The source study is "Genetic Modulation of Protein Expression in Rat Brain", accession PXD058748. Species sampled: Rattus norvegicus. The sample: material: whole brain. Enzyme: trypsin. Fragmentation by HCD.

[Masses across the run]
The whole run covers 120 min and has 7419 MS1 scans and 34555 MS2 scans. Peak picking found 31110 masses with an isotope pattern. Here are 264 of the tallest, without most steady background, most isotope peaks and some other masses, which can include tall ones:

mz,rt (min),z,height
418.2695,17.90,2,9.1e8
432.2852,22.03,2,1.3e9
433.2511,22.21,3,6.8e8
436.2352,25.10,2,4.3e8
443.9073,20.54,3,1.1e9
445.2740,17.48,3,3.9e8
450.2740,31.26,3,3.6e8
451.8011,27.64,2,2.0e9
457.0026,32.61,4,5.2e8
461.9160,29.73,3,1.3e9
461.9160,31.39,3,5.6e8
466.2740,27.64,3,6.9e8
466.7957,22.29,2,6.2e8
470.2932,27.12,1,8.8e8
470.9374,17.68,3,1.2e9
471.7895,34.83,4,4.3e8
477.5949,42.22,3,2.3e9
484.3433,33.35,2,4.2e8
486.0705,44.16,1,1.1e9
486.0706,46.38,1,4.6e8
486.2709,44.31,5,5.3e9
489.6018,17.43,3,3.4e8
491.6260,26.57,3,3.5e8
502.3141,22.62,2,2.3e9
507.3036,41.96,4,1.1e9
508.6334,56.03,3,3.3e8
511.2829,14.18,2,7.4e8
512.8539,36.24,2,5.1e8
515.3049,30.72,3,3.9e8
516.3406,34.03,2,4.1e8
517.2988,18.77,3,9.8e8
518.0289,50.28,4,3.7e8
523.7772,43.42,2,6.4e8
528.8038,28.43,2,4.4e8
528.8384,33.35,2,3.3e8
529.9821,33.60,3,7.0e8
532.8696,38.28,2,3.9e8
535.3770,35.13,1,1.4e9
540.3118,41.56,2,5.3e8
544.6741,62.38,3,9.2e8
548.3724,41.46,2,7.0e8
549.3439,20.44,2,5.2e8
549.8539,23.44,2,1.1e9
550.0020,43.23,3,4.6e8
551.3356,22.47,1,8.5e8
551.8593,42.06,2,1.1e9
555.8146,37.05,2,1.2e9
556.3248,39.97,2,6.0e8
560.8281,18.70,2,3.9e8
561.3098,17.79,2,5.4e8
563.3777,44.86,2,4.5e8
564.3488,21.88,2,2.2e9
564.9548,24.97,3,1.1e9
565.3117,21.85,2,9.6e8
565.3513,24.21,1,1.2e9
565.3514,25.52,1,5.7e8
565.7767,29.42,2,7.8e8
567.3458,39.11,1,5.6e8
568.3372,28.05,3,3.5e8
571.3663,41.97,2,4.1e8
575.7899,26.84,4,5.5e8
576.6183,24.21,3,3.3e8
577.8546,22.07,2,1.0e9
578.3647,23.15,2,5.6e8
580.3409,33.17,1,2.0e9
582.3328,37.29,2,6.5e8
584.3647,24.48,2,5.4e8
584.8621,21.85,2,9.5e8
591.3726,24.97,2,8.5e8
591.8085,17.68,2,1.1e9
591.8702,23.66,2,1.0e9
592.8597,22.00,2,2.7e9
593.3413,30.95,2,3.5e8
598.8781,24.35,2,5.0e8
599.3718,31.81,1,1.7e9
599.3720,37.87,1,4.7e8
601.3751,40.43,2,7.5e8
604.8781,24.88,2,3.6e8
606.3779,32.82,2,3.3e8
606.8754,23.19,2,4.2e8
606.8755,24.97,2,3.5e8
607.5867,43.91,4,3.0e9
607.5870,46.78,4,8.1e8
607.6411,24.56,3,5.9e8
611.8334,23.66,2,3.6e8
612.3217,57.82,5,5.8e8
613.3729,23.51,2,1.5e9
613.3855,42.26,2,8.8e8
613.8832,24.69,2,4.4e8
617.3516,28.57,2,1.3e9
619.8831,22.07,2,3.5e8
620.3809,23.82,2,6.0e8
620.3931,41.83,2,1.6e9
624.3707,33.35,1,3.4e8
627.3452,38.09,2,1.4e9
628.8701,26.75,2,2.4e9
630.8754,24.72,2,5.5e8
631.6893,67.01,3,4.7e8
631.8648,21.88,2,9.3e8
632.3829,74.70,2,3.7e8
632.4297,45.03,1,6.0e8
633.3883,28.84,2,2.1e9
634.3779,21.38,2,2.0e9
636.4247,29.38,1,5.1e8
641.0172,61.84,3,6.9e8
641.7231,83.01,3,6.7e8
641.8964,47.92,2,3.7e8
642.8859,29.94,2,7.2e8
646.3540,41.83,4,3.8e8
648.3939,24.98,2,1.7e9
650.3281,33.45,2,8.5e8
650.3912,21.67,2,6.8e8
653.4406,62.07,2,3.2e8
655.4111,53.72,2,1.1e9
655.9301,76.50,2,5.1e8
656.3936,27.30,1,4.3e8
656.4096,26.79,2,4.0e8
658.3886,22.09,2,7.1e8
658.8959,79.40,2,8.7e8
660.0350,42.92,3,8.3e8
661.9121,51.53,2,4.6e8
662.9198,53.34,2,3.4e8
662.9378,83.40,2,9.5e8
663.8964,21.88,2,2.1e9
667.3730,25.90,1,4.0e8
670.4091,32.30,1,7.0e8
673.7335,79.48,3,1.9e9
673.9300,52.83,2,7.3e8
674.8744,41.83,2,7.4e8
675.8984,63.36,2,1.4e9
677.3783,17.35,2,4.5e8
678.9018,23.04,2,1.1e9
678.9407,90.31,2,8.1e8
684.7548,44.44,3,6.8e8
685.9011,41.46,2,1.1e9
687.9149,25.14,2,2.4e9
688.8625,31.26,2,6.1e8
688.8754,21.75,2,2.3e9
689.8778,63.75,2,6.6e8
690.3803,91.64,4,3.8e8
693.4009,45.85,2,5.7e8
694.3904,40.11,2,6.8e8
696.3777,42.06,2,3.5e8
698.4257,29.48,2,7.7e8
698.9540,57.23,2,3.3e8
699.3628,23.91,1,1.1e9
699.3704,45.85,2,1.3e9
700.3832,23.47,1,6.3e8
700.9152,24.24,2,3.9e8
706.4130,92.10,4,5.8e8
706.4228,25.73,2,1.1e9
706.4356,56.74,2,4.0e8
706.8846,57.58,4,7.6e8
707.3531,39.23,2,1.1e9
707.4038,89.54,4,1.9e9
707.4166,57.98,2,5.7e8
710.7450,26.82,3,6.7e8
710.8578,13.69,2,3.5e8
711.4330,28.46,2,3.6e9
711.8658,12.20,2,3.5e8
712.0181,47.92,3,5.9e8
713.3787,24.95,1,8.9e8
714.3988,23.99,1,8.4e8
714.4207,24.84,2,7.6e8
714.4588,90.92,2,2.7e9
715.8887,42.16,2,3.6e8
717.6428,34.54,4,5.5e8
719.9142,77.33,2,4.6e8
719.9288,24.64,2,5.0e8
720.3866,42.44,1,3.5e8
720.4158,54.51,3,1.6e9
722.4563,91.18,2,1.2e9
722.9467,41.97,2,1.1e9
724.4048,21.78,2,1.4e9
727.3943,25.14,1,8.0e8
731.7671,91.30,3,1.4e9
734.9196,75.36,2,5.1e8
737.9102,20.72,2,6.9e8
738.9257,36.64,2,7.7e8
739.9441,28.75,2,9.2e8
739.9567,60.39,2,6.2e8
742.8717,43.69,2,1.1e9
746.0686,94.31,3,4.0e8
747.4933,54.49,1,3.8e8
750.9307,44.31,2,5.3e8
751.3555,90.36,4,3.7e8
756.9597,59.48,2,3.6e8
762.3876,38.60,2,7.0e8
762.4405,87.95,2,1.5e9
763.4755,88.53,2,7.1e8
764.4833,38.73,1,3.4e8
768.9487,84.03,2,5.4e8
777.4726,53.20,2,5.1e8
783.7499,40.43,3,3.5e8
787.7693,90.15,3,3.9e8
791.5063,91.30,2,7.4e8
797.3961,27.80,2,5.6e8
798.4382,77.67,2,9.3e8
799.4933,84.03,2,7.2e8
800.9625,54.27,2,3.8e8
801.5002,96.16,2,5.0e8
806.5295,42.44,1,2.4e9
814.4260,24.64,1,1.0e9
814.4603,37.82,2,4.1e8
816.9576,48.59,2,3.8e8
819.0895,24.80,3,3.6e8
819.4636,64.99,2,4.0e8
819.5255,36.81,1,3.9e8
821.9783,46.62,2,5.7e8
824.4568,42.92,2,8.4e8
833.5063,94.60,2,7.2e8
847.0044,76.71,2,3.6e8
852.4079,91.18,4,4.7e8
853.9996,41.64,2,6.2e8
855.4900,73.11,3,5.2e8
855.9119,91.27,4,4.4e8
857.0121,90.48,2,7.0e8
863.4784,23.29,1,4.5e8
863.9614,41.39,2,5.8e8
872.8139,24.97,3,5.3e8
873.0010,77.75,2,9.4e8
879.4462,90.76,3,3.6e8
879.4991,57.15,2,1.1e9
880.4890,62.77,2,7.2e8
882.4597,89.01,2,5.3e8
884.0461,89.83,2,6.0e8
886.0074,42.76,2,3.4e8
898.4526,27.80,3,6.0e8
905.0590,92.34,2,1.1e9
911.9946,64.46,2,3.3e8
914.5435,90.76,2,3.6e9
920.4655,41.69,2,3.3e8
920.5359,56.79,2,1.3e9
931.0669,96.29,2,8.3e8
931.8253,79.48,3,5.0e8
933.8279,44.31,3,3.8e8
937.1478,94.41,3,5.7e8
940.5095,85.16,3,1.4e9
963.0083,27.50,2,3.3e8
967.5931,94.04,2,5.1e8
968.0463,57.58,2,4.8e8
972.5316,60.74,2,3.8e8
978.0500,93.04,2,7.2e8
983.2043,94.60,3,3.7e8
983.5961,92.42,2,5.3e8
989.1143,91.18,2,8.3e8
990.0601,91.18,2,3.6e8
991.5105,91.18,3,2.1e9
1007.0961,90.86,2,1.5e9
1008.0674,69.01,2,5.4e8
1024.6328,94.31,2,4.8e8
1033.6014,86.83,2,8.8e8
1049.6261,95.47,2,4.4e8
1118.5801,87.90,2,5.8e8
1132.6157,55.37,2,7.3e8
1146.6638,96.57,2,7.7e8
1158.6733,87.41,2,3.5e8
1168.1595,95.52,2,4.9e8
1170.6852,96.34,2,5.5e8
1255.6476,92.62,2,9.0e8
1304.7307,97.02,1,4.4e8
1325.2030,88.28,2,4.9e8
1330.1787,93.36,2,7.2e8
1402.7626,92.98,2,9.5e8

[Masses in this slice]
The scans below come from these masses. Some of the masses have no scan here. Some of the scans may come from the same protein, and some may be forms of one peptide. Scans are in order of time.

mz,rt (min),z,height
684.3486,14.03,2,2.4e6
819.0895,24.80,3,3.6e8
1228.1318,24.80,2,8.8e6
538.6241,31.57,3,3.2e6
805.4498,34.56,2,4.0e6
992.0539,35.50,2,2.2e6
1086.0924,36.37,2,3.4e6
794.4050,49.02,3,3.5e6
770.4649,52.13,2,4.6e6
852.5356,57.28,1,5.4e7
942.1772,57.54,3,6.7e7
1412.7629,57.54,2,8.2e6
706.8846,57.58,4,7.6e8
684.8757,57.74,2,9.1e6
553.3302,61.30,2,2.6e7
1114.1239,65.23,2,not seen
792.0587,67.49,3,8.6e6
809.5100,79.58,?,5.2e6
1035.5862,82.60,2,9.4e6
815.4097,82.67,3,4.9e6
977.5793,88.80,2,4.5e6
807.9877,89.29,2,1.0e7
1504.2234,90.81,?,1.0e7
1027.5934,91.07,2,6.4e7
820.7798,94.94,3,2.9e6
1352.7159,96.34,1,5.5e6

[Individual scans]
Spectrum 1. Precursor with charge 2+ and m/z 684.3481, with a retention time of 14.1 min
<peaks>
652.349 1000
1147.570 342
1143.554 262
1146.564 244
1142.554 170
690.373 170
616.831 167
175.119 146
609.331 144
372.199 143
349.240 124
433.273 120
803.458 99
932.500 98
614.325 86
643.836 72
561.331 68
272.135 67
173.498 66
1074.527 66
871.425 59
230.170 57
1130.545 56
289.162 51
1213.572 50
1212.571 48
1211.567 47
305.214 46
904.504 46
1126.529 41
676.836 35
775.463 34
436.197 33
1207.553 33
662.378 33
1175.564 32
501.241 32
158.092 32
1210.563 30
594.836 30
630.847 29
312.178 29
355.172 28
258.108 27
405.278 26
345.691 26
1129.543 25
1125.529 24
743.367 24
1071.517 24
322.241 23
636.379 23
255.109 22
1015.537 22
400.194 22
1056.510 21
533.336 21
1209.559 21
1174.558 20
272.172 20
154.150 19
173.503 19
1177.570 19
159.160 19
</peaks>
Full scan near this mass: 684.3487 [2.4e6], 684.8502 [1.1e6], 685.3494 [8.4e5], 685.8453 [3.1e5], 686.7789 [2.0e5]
Potential peptides:
* (tmtpro)-QQEIEM(ox)NR | high
Source protein: Unconventional myosin-VI (Myo6, A0A8I6ACM8)
Peak labels:
mz,ion
158.092,y1-NH3
175.119,y1
272.135,y2-NH3
289.162,y2
305.214,whole tag
372.199,y3-CH4SO
405.278,a1
433.273,b1
436.197,y3
501.241,y4-CH4SO
533.336,a2
561.331,b2
614.325,y5-CH4SO
652.349,prec-CH4SO^2+
662.378,a3
690.373,b3
743.367,y6-CH4SO
775.463,a4
803.458,b4
871.425,y7-CH4SO
904.504,a5
932.500,b5
1015.537,b6-CH4SO
1175.564,b7-H2O

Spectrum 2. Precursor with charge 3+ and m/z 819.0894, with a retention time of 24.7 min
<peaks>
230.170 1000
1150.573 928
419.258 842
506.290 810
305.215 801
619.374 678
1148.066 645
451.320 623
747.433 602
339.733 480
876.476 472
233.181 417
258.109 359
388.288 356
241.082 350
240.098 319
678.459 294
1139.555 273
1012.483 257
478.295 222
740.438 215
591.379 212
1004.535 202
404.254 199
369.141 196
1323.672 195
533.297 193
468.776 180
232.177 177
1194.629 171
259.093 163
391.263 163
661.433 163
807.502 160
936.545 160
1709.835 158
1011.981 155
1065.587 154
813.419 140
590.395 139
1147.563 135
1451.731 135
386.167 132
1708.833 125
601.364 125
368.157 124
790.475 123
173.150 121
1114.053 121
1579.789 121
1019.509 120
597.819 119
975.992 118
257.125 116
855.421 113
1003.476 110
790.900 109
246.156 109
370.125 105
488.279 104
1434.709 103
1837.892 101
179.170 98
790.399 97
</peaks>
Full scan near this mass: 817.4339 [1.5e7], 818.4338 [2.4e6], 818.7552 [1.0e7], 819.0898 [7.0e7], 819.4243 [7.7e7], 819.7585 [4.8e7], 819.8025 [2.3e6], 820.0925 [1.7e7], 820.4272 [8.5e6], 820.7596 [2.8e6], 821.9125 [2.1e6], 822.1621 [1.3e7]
Potential peptides:
* (tmtpro)-NSLQEQQEEEEEARK(tmtpro) | high
Source protein: Myosin-10 (Myh10, Q9JLT0)
Peak labels:
mz,ion
240.098,int(QE-H2O)
241.082,int(EE-H2O)
257.125,int(QQ)
258.109,int(QE)
259.093,int(EE)
305.215,whole tag
339.733,y3^2+
368.157,int(QEQ-H2O)
386.167,int(QEQ)
391.263,a1
404.254,y4^2+
419.258,b1
451.320,y1
468.776,y5^2+
478.295,a2
488.279,b2-H2O
506.290,b2
533.297,y6^2+
590.395,y2-NH3
591.379,a3
597.819,y7^2+
601.364,b3-H2O
619.374,b3
661.433,y3-NH3
678.459,y3
747.433,b4
790.399,y10^2+
790.475,y4-NH3
790.900,y10^2+ isotope
807.502,y4
813.419,prec-NH3^3+
876.476,b5
936.545,y5
1004.535,b6
1065.587,y6
1194.629,y7
1323.672,y8
1434.709,y9-NH3
1451.731,y9
1579.789,y10
1708.833,y11
1709.835,y11 isotope

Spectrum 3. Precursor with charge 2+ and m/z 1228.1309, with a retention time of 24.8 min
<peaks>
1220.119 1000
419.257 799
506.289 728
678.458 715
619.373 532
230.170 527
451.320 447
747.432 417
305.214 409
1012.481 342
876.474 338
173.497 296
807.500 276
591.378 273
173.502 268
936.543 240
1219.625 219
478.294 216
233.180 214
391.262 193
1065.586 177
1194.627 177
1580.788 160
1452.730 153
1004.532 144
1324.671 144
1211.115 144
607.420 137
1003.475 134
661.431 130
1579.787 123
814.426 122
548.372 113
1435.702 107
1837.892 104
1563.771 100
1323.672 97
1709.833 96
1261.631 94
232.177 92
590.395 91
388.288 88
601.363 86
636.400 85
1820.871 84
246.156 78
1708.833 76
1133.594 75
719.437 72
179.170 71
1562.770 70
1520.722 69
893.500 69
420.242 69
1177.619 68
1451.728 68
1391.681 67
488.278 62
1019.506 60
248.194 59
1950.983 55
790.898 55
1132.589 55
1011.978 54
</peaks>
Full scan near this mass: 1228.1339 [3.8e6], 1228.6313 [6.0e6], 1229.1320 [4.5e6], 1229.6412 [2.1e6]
Same neutral mass as scan 2, at another charge and at about the same time. Recurring here: scan 2's y4, y5, y6, y7, y8, y9, y10 and y11.
Potential peptides:
* (tmtpro)-NSLQEQQEEEEEARK(tmtpro) | high
Source protein: Myosin-10 (Myh10, Q9JLT0)
Peak labels:
mz,ion
305.214,whole tag
391.262,a1
419.257,b1
451.320,y1
478.294,a2
488.278,b2-H2O
506.289,b2
590.395,y2-NH3
591.378,a3
601.363,b3-H2O
607.420,y2
619.373,b3
661.431,y3-NH3
678.458,y3
719.437,a4
747.432,b4
807.500,y4
876.474,b5
936.543,y5
1004.532,b6
1065.586,y6
1132.589,b7
1133.594,b7 isotope
1194.627,y7
1219.625,prec-NH3^2+
1261.631,b8
1323.672,y8
1324.671,y8 isotope
1451.728,y9
1562.770,y10-NH3
1563.771,y10-NH3 isotope
1579.787,y10
1580.788,y10 isotope
1708.833,y11
1709.833,y11 isotope

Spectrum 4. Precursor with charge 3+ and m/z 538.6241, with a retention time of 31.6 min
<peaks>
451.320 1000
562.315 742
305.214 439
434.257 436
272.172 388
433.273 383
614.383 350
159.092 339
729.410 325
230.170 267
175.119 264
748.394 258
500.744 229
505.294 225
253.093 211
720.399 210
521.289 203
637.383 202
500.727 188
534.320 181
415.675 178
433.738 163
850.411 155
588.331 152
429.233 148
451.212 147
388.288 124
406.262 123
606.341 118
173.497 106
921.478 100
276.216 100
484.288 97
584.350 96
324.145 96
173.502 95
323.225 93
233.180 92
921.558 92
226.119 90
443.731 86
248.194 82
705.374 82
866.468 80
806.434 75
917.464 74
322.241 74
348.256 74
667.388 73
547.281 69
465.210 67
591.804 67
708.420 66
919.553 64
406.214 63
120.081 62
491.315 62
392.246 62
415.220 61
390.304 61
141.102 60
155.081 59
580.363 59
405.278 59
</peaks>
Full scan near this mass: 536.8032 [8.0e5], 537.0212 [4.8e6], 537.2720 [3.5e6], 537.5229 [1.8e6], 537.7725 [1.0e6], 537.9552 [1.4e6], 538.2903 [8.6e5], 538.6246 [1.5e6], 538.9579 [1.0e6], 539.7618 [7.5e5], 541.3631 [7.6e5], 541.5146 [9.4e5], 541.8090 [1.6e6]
Potential peptides:
* (tmtpro)-QEWHDYK(tmtpro) | high
Source protein: Neuronal acetylcholine receptor subunit alpha-4 (Chrna4, P09483)
Peak labels:
mz,ion
159.092,immonium W
305.214,whole tag
405.278,a1
433.273,b1
433.738,y4^2+
451.320,y1
500.744,b5^2+
534.320,a2
562.315,b2
614.383,y2
720.399,a3
729.410,y3
748.394,b3
866.468,y4

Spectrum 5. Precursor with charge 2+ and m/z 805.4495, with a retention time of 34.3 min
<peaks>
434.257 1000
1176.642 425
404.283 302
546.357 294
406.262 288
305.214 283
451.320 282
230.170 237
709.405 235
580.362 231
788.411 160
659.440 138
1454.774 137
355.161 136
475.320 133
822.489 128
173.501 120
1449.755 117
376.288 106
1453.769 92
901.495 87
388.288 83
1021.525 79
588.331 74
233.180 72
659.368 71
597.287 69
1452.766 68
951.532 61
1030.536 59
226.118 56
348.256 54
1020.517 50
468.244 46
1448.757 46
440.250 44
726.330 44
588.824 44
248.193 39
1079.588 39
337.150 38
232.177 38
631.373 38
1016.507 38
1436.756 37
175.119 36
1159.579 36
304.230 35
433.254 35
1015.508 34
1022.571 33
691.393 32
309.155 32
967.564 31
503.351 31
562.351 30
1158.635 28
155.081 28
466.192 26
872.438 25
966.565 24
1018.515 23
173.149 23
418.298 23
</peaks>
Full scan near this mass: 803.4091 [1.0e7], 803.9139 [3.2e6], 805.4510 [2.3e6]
Potential peptides:
* (tmtpro)-EPGAEIEEK(tmtpro) | high
Source protein: Inositol hexakisphosphate and diphosphoinositol-pentakisphosphate kinase 1 (Ppip5k1, P0C644)
Peak labels:
mz,ion
155.081,int(PG)
226.118,int(PGA)
305.214,whole tag
355.161,int(PGAE)
406.262,a1
434.257,b1
451.320,y1
468.244,int(PGAEI)
562.351,y2-H2O
580.362,y2
588.331,b3
588.824,y8^2+
597.287,int(PGAEIE)
631.373,a4
659.368,b4
691.393,y3-H2O
709.405,y3
788.411,b5
822.489,y4
901.495,b6
951.532,y5
1022.571,y6
1030.536,b7
1079.588,y7
1158.635,y8-H2O
1159.579,b8
1176.642,y8

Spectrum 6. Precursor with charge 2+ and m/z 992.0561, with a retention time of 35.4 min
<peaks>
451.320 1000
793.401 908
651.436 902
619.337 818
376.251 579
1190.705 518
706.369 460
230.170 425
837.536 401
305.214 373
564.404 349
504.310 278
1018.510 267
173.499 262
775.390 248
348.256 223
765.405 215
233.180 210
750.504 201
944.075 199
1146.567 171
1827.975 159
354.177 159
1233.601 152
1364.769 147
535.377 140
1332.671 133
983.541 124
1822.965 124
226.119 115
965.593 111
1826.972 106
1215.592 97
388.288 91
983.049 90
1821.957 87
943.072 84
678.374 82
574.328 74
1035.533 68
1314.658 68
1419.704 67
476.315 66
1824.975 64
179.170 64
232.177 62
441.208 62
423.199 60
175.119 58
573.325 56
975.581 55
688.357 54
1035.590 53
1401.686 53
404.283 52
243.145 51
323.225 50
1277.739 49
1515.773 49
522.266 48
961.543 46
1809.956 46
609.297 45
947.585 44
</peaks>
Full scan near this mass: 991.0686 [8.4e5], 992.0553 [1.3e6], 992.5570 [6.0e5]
Potential peptides:
* (tmtpro)-AQDSSPQQSVSLK(tmtpro) | high
Source protein: Deoxynucleotidyltransferase, terminal, interacting protein 2 (Dnttip2, D3ZHM7)
Peak labels:
mz,ion
226.119,int(PQ)
305.214,whole tag
348.256,a1
354.177,int(PQQ)
376.251,b1
441.208,int(SPQQ)
451.320,y1
476.315,a2
504.310,b2
564.404,y2
619.337,b3
651.436,y3
678.374,a4
688.357,b4-H2O
706.369,b4
750.504,y4
765.405,a5
775.390,b5-H2O
793.401,b5
837.536,y5
947.585,y6-H2O
965.593,y6
983.049,prec-H2O^2+
983.541,prec-NH3^2+
1018.510,b7
1146.567,b8
1190.705,y8
1215.592,b9-H2O
1233.601,b9
1277.739,y9
1314.658,b10-H2O
1332.671,b10
1364.769,y10
1401.686,b11-H2O
1419.704,b11
1515.773,b12-NH3

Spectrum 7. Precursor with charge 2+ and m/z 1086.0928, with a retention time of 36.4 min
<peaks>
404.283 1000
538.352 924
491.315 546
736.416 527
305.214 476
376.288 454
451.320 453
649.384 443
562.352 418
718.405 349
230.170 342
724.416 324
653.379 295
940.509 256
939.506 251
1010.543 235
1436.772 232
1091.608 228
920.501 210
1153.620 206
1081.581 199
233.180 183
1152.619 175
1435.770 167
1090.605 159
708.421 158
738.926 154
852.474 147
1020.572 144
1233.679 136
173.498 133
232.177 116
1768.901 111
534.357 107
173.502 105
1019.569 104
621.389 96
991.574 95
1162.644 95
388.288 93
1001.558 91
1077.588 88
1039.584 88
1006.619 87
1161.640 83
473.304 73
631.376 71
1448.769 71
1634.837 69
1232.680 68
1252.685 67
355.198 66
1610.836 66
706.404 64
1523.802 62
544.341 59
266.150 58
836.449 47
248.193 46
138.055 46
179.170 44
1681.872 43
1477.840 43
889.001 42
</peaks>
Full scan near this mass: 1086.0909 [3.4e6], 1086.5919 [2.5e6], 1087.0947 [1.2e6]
Potential peptides:
* (tmtpro)-VSASSPSVAAASQADSK(tmtpro) | high
Source protein: Nuclear receptor (B3F210)
Peak labels:
mz,ion
305.214,whole tag
355.198,int(PSVA)
376.288,a1
404.283,b1
451.320,y1
473.304,b2-H2O
491.315,b2
534.357,a3
538.352,y2
544.341,b3-H2O
562.352,b3
621.389,a4
631.376,b4-H2O
649.384,b4
653.379,y3
706.404,y4-H2O
708.421,a5
718.405,b5-H2O
724.416,y4
736.416,b5
852.474,y5
920.501,b7
939.506,y6
940.509,y6 isotope
991.574,a8
1001.558,b8-H2O
1010.543,y7
1019.569,b8
1077.588,prec-NH3^2+
1081.581,y8
1090.605,b9
1152.619,y9
1153.620,y9 isotope
1161.640,b10
1162.644,b10 isotope
1232.680,b11
1233.679,y10-H2O
1435.770,y12
1436.772,y12 isotope

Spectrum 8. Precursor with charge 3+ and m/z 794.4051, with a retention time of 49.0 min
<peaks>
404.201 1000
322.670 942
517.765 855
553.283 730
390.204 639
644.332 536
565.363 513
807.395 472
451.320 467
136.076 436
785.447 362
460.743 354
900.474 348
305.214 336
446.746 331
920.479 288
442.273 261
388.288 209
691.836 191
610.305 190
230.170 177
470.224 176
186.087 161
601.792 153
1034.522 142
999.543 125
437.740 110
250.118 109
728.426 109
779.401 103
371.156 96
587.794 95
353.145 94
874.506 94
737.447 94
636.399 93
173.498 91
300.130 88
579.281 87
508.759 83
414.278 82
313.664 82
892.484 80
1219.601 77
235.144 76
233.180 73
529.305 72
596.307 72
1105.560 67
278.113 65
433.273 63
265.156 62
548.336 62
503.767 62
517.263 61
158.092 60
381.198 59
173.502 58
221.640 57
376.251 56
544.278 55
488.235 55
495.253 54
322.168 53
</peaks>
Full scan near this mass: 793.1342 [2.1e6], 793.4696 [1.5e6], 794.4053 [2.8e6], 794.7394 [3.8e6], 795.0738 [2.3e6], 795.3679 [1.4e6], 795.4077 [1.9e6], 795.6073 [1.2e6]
Potential peptides:
* (tmtpro)-HSDYINANYVDGYNK(tmtpro) | high
Source protein: Receptor-type tyrosine-protein phosphatase gamma (Ptprg, F1LP13)
Peak labels:
mz,ion
136.076,immonium Y
158.092,int(NA-CO)
186.087,int(NA)
221.640,b1^2+
250.118,int(NY-CO)
265.156,b2^2+
278.113,int(NY)
300.130,int(NAN)
305.214,whole tag
313.664,b3-H2O^2+
322.670,b3^2+
404.201,b4^2+
414.278,a1
442.273,b1
451.320,y1
460.743,b5^2+
508.759,b6-H2O^2+
517.765,b6^2+
529.305,b2
544.278,b7-H2O^2+
548.336,y2-NH3
553.283,b7^2+
565.363,y2
601.792,b8-NH3^2+
610.305,b8^2+
644.332,b3
691.836,b9^2+
728.426,y3
779.401,y11-NH3^2+
785.447,y4
807.395,b4
892.484,a5
900.474,y5
920.479,b5
999.543,y6
1034.522,b6
1105.560,b7
1219.601,b8

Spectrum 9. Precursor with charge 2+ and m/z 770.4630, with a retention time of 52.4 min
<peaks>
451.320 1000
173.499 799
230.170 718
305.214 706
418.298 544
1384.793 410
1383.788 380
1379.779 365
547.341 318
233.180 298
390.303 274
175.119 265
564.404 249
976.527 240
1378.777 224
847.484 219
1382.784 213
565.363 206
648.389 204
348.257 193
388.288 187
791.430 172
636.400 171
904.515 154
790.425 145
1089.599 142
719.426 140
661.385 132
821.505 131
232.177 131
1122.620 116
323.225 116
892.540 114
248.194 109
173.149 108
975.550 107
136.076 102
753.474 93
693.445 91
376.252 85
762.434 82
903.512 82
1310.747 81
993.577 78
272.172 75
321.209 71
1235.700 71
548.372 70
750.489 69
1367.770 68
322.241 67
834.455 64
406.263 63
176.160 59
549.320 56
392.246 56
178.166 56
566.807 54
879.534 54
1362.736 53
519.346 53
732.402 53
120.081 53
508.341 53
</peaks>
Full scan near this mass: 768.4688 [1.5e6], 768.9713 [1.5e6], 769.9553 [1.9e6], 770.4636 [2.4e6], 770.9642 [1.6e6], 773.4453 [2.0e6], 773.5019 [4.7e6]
Potential peptides:
* (tmtpro)-LETAQELK(tmtpro) | high
Source protein: Nucleoporin p58/p45 (Nup58, P70581)
Peak labels:
mz,ion
305.214,whole tag
390.303,a1
418.298,b1
451.320,y1
519.346,a2
547.341,b2
564.404,y2
648.389,b3
693.445,y3
719.426,b4
821.505,y4
847.484,b5
892.540,y5
976.527,b6

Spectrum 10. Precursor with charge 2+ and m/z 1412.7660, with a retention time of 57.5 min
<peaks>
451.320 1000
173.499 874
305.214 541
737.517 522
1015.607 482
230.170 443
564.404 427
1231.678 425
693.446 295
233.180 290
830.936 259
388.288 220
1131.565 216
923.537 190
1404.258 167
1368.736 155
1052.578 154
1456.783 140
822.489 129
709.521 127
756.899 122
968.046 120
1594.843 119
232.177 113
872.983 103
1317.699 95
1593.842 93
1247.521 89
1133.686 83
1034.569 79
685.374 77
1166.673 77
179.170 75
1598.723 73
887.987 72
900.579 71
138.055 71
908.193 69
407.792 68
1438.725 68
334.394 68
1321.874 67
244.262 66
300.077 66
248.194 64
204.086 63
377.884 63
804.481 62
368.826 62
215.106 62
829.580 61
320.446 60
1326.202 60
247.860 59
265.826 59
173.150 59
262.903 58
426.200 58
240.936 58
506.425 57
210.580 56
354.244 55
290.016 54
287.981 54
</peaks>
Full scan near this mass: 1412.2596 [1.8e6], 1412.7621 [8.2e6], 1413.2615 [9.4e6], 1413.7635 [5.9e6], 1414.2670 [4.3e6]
Potential peptides:
* (tmtpro)-K(tmtpro)YDTDHSGFIETEELK(tmtpro) | high
Source protein: Calbindin (Calb1, P07171)
Peak labels:
mz,ion
305.214,whole tag
451.320,y1
564.404,y2
685.374,y9^2+
693.446,y3
709.521,a1
737.517,b1
756.899,b8^2+
804.481,y4-H2O
822.489,y4
900.579,b2
923.537,y5
1015.607,b3
1034.569,y6-H2O
1052.578,y6
1231.678,b5
1368.736,b6
1404.258,prec-NH3^2+
1456.783,y10
1593.842,y11
1594.843,y11 isotope

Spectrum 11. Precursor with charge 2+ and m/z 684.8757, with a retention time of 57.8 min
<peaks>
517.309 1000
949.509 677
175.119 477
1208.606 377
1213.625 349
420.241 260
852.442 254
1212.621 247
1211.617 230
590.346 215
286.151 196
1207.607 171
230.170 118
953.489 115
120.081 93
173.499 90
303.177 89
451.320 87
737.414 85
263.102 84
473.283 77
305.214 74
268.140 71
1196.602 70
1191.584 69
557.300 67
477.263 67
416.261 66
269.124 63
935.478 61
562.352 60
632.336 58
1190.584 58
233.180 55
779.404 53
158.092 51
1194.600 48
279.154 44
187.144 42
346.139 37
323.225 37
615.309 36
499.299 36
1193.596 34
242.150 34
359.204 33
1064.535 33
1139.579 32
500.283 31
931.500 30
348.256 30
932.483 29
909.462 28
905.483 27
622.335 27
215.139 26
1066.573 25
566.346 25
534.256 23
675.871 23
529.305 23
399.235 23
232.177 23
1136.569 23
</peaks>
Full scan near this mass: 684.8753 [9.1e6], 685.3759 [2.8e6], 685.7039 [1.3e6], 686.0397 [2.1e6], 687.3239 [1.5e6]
Potential peptides:
* (tmtpro)-DGLFDTIQR | high
Source protein: ubiquitinyl hydrolase 1 (Usp9x, A0A0G2K2C7)
Peak labels:
mz,ion
120.081,immonium F
158.092,y1-NH3
175.119,y1
187.144,int(TI-CO)
215.139,int(TI)
242.150,int(IQ)
263.102,int(FD)
286.151,y2-NH3
303.177,y2
305.214,whole tag
399.235,y3-NH3
416.261,y3
420.241,b1
477.263,b2
499.299,y4-H2O
500.283,y4-NH3
517.309,y4
562.352,a3
590.346,b3
615.309,y5-NH3
632.336,y5
675.871,prec-H2O^2+
737.414,b4
779.404,y6
852.442,b5
931.500,y8-H2O
932.483,y8-NH3
935.478,b6-H2O
949.509,y8
953.489,b6
1066.573,b7

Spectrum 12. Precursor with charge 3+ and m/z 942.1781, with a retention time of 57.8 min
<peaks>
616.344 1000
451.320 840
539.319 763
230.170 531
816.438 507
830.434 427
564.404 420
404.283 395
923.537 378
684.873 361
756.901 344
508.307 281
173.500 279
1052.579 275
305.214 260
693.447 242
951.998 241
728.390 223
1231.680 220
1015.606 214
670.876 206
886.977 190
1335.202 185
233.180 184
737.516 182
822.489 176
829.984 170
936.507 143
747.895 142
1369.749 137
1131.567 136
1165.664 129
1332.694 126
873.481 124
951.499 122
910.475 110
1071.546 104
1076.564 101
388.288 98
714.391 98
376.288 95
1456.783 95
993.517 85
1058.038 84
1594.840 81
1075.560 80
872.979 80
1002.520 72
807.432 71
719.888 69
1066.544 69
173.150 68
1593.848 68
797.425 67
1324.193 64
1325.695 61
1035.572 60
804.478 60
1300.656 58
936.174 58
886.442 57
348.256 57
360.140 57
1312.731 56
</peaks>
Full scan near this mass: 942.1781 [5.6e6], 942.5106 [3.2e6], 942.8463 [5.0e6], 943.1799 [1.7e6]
The same neutral mass as scan 10, in a different charge state and at about the same time. Recurring here: that scan's y1, y2, y3, y4, y5, y6, y10 and y11.
Potential peptides:
* (tmtpro)-K(tmtpro)YDTDHSGFIETEELK(tmtpro) | high
Source protein: Calbindin (Calb1, P07171)
Peak labels:
mz,ion
305.214,whole tag
360.140,int(ETE)
451.320,y1
508.307,b3^2+
564.404,y2
616.344,b5^2+
684.873,b6^2+
693.447,y3
728.390,b7^2+
737.516,b1
747.895,b8-H2O^2+
756.901,b8^2+
797.425,y11^2+
804.478,y4-H2O
822.489,y4
830.434,b9^2+
886.977,b10^2+
923.537,y5
936.174,prec-H2O^3+
936.507,prec-NH3^3+
951.499,b11^2+
951.998,b11^2+ isotope
993.517,b12-NH3^2+
1015.606,b3
1052.579,y6
1058.038,b13-NH3^2+
1066.544,b13^2+
1165.664,y7
1231.680,b5
1312.731,y8
1369.749,y9
1456.783,y10
1593.848,y11
1594.840,y11 isotope

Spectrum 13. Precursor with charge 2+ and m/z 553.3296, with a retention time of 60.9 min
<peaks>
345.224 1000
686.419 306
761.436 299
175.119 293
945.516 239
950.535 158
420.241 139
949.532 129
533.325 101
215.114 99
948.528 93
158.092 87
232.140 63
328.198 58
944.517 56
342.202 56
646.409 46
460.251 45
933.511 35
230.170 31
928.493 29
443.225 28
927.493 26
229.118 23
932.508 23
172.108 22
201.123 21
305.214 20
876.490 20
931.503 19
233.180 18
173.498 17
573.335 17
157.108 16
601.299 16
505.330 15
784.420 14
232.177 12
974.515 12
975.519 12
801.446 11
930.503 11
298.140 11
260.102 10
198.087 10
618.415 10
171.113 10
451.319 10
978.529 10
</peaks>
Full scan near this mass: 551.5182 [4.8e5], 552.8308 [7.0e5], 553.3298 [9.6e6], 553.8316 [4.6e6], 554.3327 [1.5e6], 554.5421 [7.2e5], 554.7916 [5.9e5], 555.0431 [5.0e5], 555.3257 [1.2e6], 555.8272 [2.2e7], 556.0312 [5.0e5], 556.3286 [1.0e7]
Potential peptides:
* (tmtpro)-DLLDIGR | fairly high
Source protein: Complement C2 (Q7TP05)
Peak labels:
mz,ion
157.108,y1-H2O
158.092,y1-NH3
171.113,int(IG)
175.119,y1
201.123,int(LD-CO)
215.114,y2-NH3
229.118,int(LD)
232.140,y2
305.214,whole tag
328.198,y3-NH3
342.202,int(LLD)
345.224,y3
420.241,b1
443.225,y4-NH3
460.251,y4
505.330,a2
533.325,b2
573.335,y5
618.415,a3
646.409,b3
686.419,y6
761.436,b4

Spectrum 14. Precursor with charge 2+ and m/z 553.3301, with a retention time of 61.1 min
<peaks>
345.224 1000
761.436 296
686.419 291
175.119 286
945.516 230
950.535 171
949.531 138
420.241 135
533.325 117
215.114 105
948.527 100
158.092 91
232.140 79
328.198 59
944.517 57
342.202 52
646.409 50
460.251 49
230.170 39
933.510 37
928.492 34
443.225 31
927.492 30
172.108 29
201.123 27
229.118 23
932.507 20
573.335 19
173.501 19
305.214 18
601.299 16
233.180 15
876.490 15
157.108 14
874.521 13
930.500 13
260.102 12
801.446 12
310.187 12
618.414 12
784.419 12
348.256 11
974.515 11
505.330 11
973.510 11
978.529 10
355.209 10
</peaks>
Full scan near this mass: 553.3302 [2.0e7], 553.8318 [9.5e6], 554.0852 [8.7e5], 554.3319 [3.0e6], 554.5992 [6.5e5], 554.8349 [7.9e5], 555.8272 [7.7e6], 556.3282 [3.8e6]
Same precursor as scan 13 and at about the same time. The peaks in common include that scan's b3, b4, y1, y2, y3, y4, y5 and y6.
Potential peptides:
* (tmtpro)-DLLDIGR | fairly high
Source protein: Complement C2 (Q7TP05)
Peak labels:
mz,ion
157.108,y1-H2O
158.092,y1-NH3
175.119,y1
201.123,int(LD-CO)
215.114,y2-NH3
229.118,int(LD)
232.140,y2
305.214,whole tag
328.198,y3-NH3
342.202,int(LLD)
345.224,y3
420.241,b1
443.225,y4-NH3
460.251,y4
505.330,a2
533.325,b2
573.335,y5
618.414,a3
646.409,b3
686.419,y6
761.436,b4
874.521,b5

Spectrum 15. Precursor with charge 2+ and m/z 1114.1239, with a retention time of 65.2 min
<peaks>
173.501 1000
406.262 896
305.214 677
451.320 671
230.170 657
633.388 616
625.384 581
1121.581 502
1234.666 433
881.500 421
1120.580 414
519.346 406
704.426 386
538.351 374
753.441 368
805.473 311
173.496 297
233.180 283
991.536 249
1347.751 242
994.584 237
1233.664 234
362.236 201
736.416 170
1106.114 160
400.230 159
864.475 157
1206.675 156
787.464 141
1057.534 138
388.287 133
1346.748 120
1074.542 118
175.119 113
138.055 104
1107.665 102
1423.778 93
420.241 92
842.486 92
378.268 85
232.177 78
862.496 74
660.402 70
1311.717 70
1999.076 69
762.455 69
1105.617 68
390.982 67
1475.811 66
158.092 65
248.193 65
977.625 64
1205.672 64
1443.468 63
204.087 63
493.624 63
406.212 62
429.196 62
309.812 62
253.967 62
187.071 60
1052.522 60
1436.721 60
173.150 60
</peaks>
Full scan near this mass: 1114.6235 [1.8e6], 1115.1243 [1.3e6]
Potential peptides:
* (tmtpro)-TLNATGEEIIQQSSK(tmtpro) | high
Source protein: Dystrophin (Dmd, P11530)
Peak labels:
mz,ion
187.071,int(GE)
305.214,whole tag
378.268,a1
406.262,b1
429.196,int(GEEI)
451.320,y1
519.346,b2
538.351,y2
625.384,y3
633.388,b3
704.426,b4
736.416,y4-NH3
753.441,y4
787.464,b5-H2O
805.473,b5
862.496,b6
864.475,y5-NH3
881.500,y5
991.536,b7
994.584,y6
1105.617,prec-NH3^2+
1106.114,prec-NH3^2+ isotope
1107.665,y7
1120.580,b8
1121.581,b8 isotope
1205.672,a9
1233.664,b9
1346.748,b10
1347.751,y9-H2O

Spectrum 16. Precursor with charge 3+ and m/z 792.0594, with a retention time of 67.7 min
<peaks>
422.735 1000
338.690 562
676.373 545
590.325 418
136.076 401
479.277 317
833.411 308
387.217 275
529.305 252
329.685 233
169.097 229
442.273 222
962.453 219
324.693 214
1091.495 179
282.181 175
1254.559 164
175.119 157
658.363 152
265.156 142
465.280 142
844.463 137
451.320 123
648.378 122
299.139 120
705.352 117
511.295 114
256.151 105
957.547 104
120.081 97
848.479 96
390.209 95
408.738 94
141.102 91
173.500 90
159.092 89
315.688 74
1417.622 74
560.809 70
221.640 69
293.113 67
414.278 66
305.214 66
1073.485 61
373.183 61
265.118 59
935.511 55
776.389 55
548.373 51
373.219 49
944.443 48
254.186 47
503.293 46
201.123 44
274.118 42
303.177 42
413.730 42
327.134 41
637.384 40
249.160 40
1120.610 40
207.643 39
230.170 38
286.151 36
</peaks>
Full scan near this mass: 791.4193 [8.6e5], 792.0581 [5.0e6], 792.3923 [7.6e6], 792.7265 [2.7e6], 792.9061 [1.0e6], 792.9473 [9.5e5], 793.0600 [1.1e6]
Potential peptides:
* (tmtpro)-HSFPALYYEEGADSLSQR | high
Source protein: Extracellular leucine-rich repeat and fibronectin type III domain containing 2 (Elfn2, D3ZH36)
Peak labels:
mz,ion
120.081,immonium F
136.076,immonium Y
141.102,int(PA-CO)
169.097,int(PA)
175.119,y1
201.123,int(SL)
221.640,b1^2+
256.151,b2-H2O^2+
265.118,int(YE-CO)
265.156,b2^2+
282.181,int(PAL)
286.151,y2-NH3
293.113,int(YE)
299.139,int(YY-CO)
303.177,y2
305.214,whole tag
327.134,int(YY)
329.685,b3-H2O^2+
338.690,b3^2+
373.183,y3-NH3
387.217,b4^2+
390.209,y3
413.730,b5-H2O^2+
414.278,a1
422.735,b5^2+
442.273,b1
479.277,b6^2+
503.293,y4
511.295,b2-H2O
529.305,b2
560.809,b7^2+
590.325,y5
648.378,a3
658.363,b3-H2O
676.373,b3
705.352,y6
776.389,y7
833.411,y8
844.463,b5
944.443,y9-H2O
957.547,b6
962.453,y9
1073.485,y10-H2O
1091.495,y10
1120.610,b7
1254.559,y11
1417.622,y12

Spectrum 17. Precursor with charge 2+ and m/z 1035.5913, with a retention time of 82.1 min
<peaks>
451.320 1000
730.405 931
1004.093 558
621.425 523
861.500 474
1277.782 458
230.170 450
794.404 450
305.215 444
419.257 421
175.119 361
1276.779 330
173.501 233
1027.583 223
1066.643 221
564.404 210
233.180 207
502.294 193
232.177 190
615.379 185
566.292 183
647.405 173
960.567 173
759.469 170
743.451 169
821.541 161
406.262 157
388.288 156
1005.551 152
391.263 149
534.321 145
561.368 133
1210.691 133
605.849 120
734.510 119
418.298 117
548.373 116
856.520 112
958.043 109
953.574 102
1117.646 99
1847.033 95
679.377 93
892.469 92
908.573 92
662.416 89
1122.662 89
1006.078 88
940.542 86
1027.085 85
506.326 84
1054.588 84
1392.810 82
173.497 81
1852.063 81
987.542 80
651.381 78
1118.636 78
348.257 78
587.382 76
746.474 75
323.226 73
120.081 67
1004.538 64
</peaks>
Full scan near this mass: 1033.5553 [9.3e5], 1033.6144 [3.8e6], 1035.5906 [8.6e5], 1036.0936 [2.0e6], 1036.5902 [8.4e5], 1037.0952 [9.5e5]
Potential peptides:
* (tmtpro)-NM(ox)IDPLGTSSLGLK(tmtpro) | high
Source protein: Sodium- and chloride-dependent glycine transporter 2 (Slc6a5, P58295)
Peak labels:
mz,ion
305.215,whole tag
391.263,a1
419.257,b1
451.320,y1
502.294,b2-CH4SO
564.404,y2
566.292,b2
615.379,b3-CH4SO
621.425,y3
651.381,a3
679.377,b3
730.405,b4-CH4SO
734.510,y4
794.404,b4
821.541,y5
908.573,y6
940.542,b6-CH4SO
1004.538,b6
1027.085,prec-NH3^2+
1066.643,y8
1276.779,y10
1277.782,y10 isotope

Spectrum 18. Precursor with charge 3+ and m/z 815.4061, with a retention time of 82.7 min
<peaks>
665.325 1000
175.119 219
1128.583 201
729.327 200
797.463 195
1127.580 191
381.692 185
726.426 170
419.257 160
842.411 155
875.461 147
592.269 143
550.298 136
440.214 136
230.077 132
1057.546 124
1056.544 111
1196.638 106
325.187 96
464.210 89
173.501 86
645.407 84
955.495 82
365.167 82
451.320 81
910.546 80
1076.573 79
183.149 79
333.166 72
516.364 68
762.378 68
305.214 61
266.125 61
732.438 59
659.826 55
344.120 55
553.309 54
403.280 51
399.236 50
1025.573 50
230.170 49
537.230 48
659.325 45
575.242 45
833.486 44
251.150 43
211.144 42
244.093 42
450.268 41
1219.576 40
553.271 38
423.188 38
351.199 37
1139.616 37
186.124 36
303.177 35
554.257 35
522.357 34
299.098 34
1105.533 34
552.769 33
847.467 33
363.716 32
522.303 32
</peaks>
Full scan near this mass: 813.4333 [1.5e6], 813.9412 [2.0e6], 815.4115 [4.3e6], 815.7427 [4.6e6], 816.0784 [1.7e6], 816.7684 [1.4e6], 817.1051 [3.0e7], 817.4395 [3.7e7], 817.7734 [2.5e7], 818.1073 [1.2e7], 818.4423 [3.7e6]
Potential peptides:
* (tmtpro)-NMDPLNDNVATLLHQSSDR | high
Source protein: Myosin-10 (Myh10, Q9JLT0)
Peak labels:
mz,ion
175.119,y1
183.149,int(PL-CO)
211.144,int(PL)
230.077,int(ND)
251.150,int(LH)
266.125,int(HQ)
305.214,whole tag
325.187,int(PLN)
344.120,int(NDN)
365.167,y6^2+
419.257,b1
440.214,int(DPLN)
464.210,y4
522.303,a2
550.298,b2
554.257,int(PLNDN)
575.242,y5-NH3
592.269,y5
665.325,b3
729.327,y6
762.378,b4
842.411,y7
847.467,a5
875.461,b5
955.495,y8
1056.544,y9
1057.546,y9 isotope
1127.580,y10
1128.583,y10 isotope

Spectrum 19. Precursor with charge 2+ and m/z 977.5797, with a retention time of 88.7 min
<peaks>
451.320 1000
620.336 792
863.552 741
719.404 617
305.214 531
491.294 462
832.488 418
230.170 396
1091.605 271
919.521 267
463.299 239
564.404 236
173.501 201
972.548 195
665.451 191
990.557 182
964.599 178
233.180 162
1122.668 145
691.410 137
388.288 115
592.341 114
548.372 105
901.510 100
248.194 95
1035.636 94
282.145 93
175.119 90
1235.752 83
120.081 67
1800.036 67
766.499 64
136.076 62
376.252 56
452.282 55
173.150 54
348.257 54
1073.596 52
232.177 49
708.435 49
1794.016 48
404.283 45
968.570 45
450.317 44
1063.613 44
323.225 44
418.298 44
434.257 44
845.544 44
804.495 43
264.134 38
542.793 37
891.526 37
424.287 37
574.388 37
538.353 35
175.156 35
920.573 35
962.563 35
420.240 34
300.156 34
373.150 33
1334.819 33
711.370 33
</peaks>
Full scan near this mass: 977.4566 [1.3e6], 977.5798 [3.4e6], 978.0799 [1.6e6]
Potential peptides:
* (tmtpro)-WEVLSATPTTIK(tmtpro) | high
Source protein: Sp3 transcription factor (Sp3, A0A8I6A0B6)
Peak labels:
mz,ion
282.145,int(TPT-H2O)
300.156,int(TPT)
305.214,whole tag
451.320,y1
463.299,a1
491.294,b1
564.404,y2
592.341,a2
620.336,b2
665.451,y3
691.410,a3
719.404,b3
766.499,y4
804.495,a4
832.488,b4
845.544,y5-H2O
863.552,y5
891.526,a5
901.510,b5-H2O
919.521,b5
962.563,a6
964.599,y6
968.570,prec-H2O^2+
972.548,b6-H2O
990.557,b6
1035.636,y7
1063.613,a7
1073.596,b7-H2O
1091.605,b7
1122.668,y8
1235.752,y9
1334.819,y10

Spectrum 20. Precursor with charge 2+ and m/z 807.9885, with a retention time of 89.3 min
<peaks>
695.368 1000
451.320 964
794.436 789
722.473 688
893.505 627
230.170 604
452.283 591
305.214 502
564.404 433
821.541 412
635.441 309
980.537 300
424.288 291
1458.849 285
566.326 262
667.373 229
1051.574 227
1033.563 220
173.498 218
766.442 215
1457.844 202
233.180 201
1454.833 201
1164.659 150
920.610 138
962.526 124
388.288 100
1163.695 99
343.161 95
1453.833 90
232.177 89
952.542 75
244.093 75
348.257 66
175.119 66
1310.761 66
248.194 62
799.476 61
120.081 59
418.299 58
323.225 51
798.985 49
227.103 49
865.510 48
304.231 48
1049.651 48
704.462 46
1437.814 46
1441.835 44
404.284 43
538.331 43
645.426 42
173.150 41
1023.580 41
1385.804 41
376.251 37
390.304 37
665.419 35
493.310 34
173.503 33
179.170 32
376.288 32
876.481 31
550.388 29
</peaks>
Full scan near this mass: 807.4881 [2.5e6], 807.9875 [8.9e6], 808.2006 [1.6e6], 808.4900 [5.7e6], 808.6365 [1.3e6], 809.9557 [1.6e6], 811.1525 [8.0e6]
Potential peptides:
* (tmtpro)-FNEVVSALK(tmtpro) | high
Source protein: Unconventional myosin-VI (Myo6, A0A8I6ACM8)
Peak labels:
mz,ion
120.081,immonium F
244.093,int(NE)
305.214,whole tag
343.161,int(NEV)
424.288,a1
451.320,y1
452.283,b1
538.331,a2
564.404,y2
566.326,b2
635.441,y3
667.373,a3
695.368,b3
704.462,y4-H2O
722.473,y4
766.442,a4
794.436,b4
798.985,prec-H2O^2+
799.476,prec-NH3^2+
821.541,y5
865.510,a5
876.481,b5-NH3
893.505,b5
920.610,y6
952.542,a6
962.526,b6-H2O
980.537,b6
1023.580,a7
1033.563,b7-H2O
1049.651,y7
1051.574,b7
1163.695,y8
1164.659,b8

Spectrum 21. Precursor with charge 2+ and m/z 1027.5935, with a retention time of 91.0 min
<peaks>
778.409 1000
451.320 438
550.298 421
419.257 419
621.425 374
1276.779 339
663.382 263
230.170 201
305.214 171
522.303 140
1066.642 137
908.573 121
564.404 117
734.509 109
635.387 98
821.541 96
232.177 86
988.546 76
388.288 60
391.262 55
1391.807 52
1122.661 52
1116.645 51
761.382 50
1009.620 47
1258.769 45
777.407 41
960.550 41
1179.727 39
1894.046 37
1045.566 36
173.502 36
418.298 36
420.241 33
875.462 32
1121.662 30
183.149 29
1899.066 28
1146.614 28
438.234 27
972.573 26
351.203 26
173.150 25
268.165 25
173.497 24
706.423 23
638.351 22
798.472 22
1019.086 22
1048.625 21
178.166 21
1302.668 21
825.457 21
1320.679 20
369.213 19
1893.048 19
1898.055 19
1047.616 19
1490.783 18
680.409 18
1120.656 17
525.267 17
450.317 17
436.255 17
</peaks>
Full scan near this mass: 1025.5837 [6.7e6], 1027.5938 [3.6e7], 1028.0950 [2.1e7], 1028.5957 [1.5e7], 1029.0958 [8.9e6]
Compared with scan 17, the neutral mass is about 16.00 Da lighter. Recurring here: that scan's y1, y2, y3, y4, y5, y6, y8 and y10. Shifted by that mass: that scan's b2 to 550.298, b3 to 663.382, b4 to 778.409, b6 to 988.546.
Potential peptides:
* (tmtpro)-NMIDPLGTSSLGLK(tmtpro) | high
Source protein: Sodium- and chloride-dependent glycine transporter 2 (Slc6a5, P58295)
Peak labels:
mz,ion
268.165,int(PLG)
305.214,whole tag
369.213,int(PLGT)
391.262,a1
419.257,b1
451.320,y1
522.303,a2
550.298,b2
564.404,y2
621.425,y3
635.387,a3
663.382,b3
734.509,y4
761.382,b4-NH3
778.409,b4
821.541,y5
875.462,b5
908.573,y6
960.550,a6
988.546,b6
1009.620,y7
1019.086,prec-NH3^2+
1045.566,b7
1048.625,y8-H2O
1066.642,y8
1146.614,b8
1179.727,y9
1258.769,y10-H2O
1276.779,y10
1302.668,b10-H2O
1320.679,b10
1391.807,y11
1490.783,b12

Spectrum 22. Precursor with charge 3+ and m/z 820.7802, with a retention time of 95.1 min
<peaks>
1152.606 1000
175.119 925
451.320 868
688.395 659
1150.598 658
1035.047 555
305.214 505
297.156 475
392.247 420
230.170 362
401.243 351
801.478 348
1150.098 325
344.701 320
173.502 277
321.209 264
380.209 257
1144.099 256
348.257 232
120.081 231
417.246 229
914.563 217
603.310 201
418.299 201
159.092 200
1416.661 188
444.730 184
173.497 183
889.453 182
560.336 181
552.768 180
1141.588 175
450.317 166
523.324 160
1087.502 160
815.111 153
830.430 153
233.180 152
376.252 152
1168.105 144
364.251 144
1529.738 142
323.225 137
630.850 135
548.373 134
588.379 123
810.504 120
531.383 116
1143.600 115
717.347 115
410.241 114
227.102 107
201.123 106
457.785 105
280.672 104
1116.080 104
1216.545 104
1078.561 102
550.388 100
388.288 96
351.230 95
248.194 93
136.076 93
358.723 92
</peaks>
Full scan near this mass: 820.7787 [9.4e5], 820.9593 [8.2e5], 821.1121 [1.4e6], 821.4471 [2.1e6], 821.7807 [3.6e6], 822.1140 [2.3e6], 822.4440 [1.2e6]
Potential peptides:
* (tmtpro)-SPAQILISLESEERGELER | high
Source protein: Dystrophin (Dmd, P11530)
Peak labels:
mz,ion
175.119,y1
297.156,int(PAQ)
305.214,whole tag
364.251,a1
380.209,y6^2+
392.247,b1
410.241,int(PAQI)
417.246,y3
444.730,y7^2+
523.324,int(PAQIL)
552.768,y9^2+
560.336,b3
603.310,y5
688.395,b4
717.347,y12^2+
801.478,b5
815.111,prec-NH3^3+
830.430,y14^2+
914.563,b6
1035.047,y18^2+
1087.502,y9-NH3
1216.545,y10-NH3
1416.661,y12-NH3
1529.738,y13-NH3

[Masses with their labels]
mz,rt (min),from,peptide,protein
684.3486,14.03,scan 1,(tmtpro)-QQEIEM(ox)NR,Myo6
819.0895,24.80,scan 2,(tmtpro)-NSLQEQQEEEEEARK(tmtpro),Myh10
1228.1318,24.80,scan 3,(tmtpro)-NSLQEQQEEEEEARK(tmtpro),Myh10
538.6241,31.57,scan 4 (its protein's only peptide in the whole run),(tmtpro)-QEWHDYK(tmtpro),Chrna4 (rests on one peptide)
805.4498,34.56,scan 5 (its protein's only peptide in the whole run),(tmtpro)-EPGAEIEEK(tmtpro),Ppip5k1 (rests on one peptide)
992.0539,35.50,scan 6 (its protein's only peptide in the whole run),(tmtpro)-AQDSSPQQSVSLK(tmtpro),Dnttip2 (rests on one peptide)
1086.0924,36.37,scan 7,(tmtpro)-VSASSPSVAAASQADSK(tmtpro),Nuclear receptor (B3F210)
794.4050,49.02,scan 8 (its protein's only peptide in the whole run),(tmtpro)-HSDYINANYVDGYNK(tmtpro),Ptprg (rests on one peptide)
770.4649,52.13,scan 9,(tmtpro)-LETAQELK(tmtpro),Nup58
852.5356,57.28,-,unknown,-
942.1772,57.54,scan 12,(tmtpro)-K(tmtpro)YDTDHSGFIETEELK(tmtpro),Calb1
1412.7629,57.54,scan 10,(tmtpro)-K(tmtpro)YDTDHSGFIETEELK(tmtpro),Calb1
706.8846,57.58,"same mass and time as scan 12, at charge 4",(tmtpro)-K(tmtpro)YDTDHSGFIETEELK(tmtpro),Calb1
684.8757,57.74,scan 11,(tmtpro)-DGLFDTIQR,Usp9x
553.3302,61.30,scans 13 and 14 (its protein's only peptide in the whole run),(tmtpro)-DLLDIGR,Complement C2 (Q7TP05) (rests on one peptide)
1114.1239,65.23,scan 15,(tmtpro)-TLNATGEEIIQQSSK(tmtpro),Dmd
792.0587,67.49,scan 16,(tmtpro)-HSFPALYYEEGADSLSQR,Elfn2
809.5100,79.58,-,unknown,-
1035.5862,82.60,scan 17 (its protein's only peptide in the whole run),(tmtpro)-NM(ox)IDPLGTSSLGLK(tmtpro),Slc6a5 (rests on one peptide)
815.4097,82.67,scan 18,(tmtpro)-NMDPLNDNVATLLHQSSDR,Myh10
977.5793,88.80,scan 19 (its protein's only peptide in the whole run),(tmtpro)-WEVLSATPTTIK(tmtpro),Sp3 (rests on one peptide)
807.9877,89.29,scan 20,(tmtpro)-FNEVVSALK(tmtpro),Myo6
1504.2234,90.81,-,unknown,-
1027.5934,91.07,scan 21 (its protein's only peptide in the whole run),(tmtpro)-NMIDPLGTSSLGLK(tmtpro),Slc6a5 (rests on one peptide)
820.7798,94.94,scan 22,(tmtpro)-SPAQILISLESEERGELER,Dmd
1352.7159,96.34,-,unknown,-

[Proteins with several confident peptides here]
- Scans 1 and 20: 2 peptides of Unconventional myosin-VI (Myo6, A0A8I6ACM8). These scans cover residues 853-861 and 1168-1175 of its 1294 residues.
- Scans 2, 3 and 18: 2 peptides of Myosin-10 (Myh10, Q9JLT0). These scans cover residues 595-613 and 1346-1360 of its 1976 residues.
- Scans 15 and 22: 2 peptides of Dystrophin (Dmd, P11530). These scans cover residues 2162-2176 and 3482-3500 of its 3677 residues.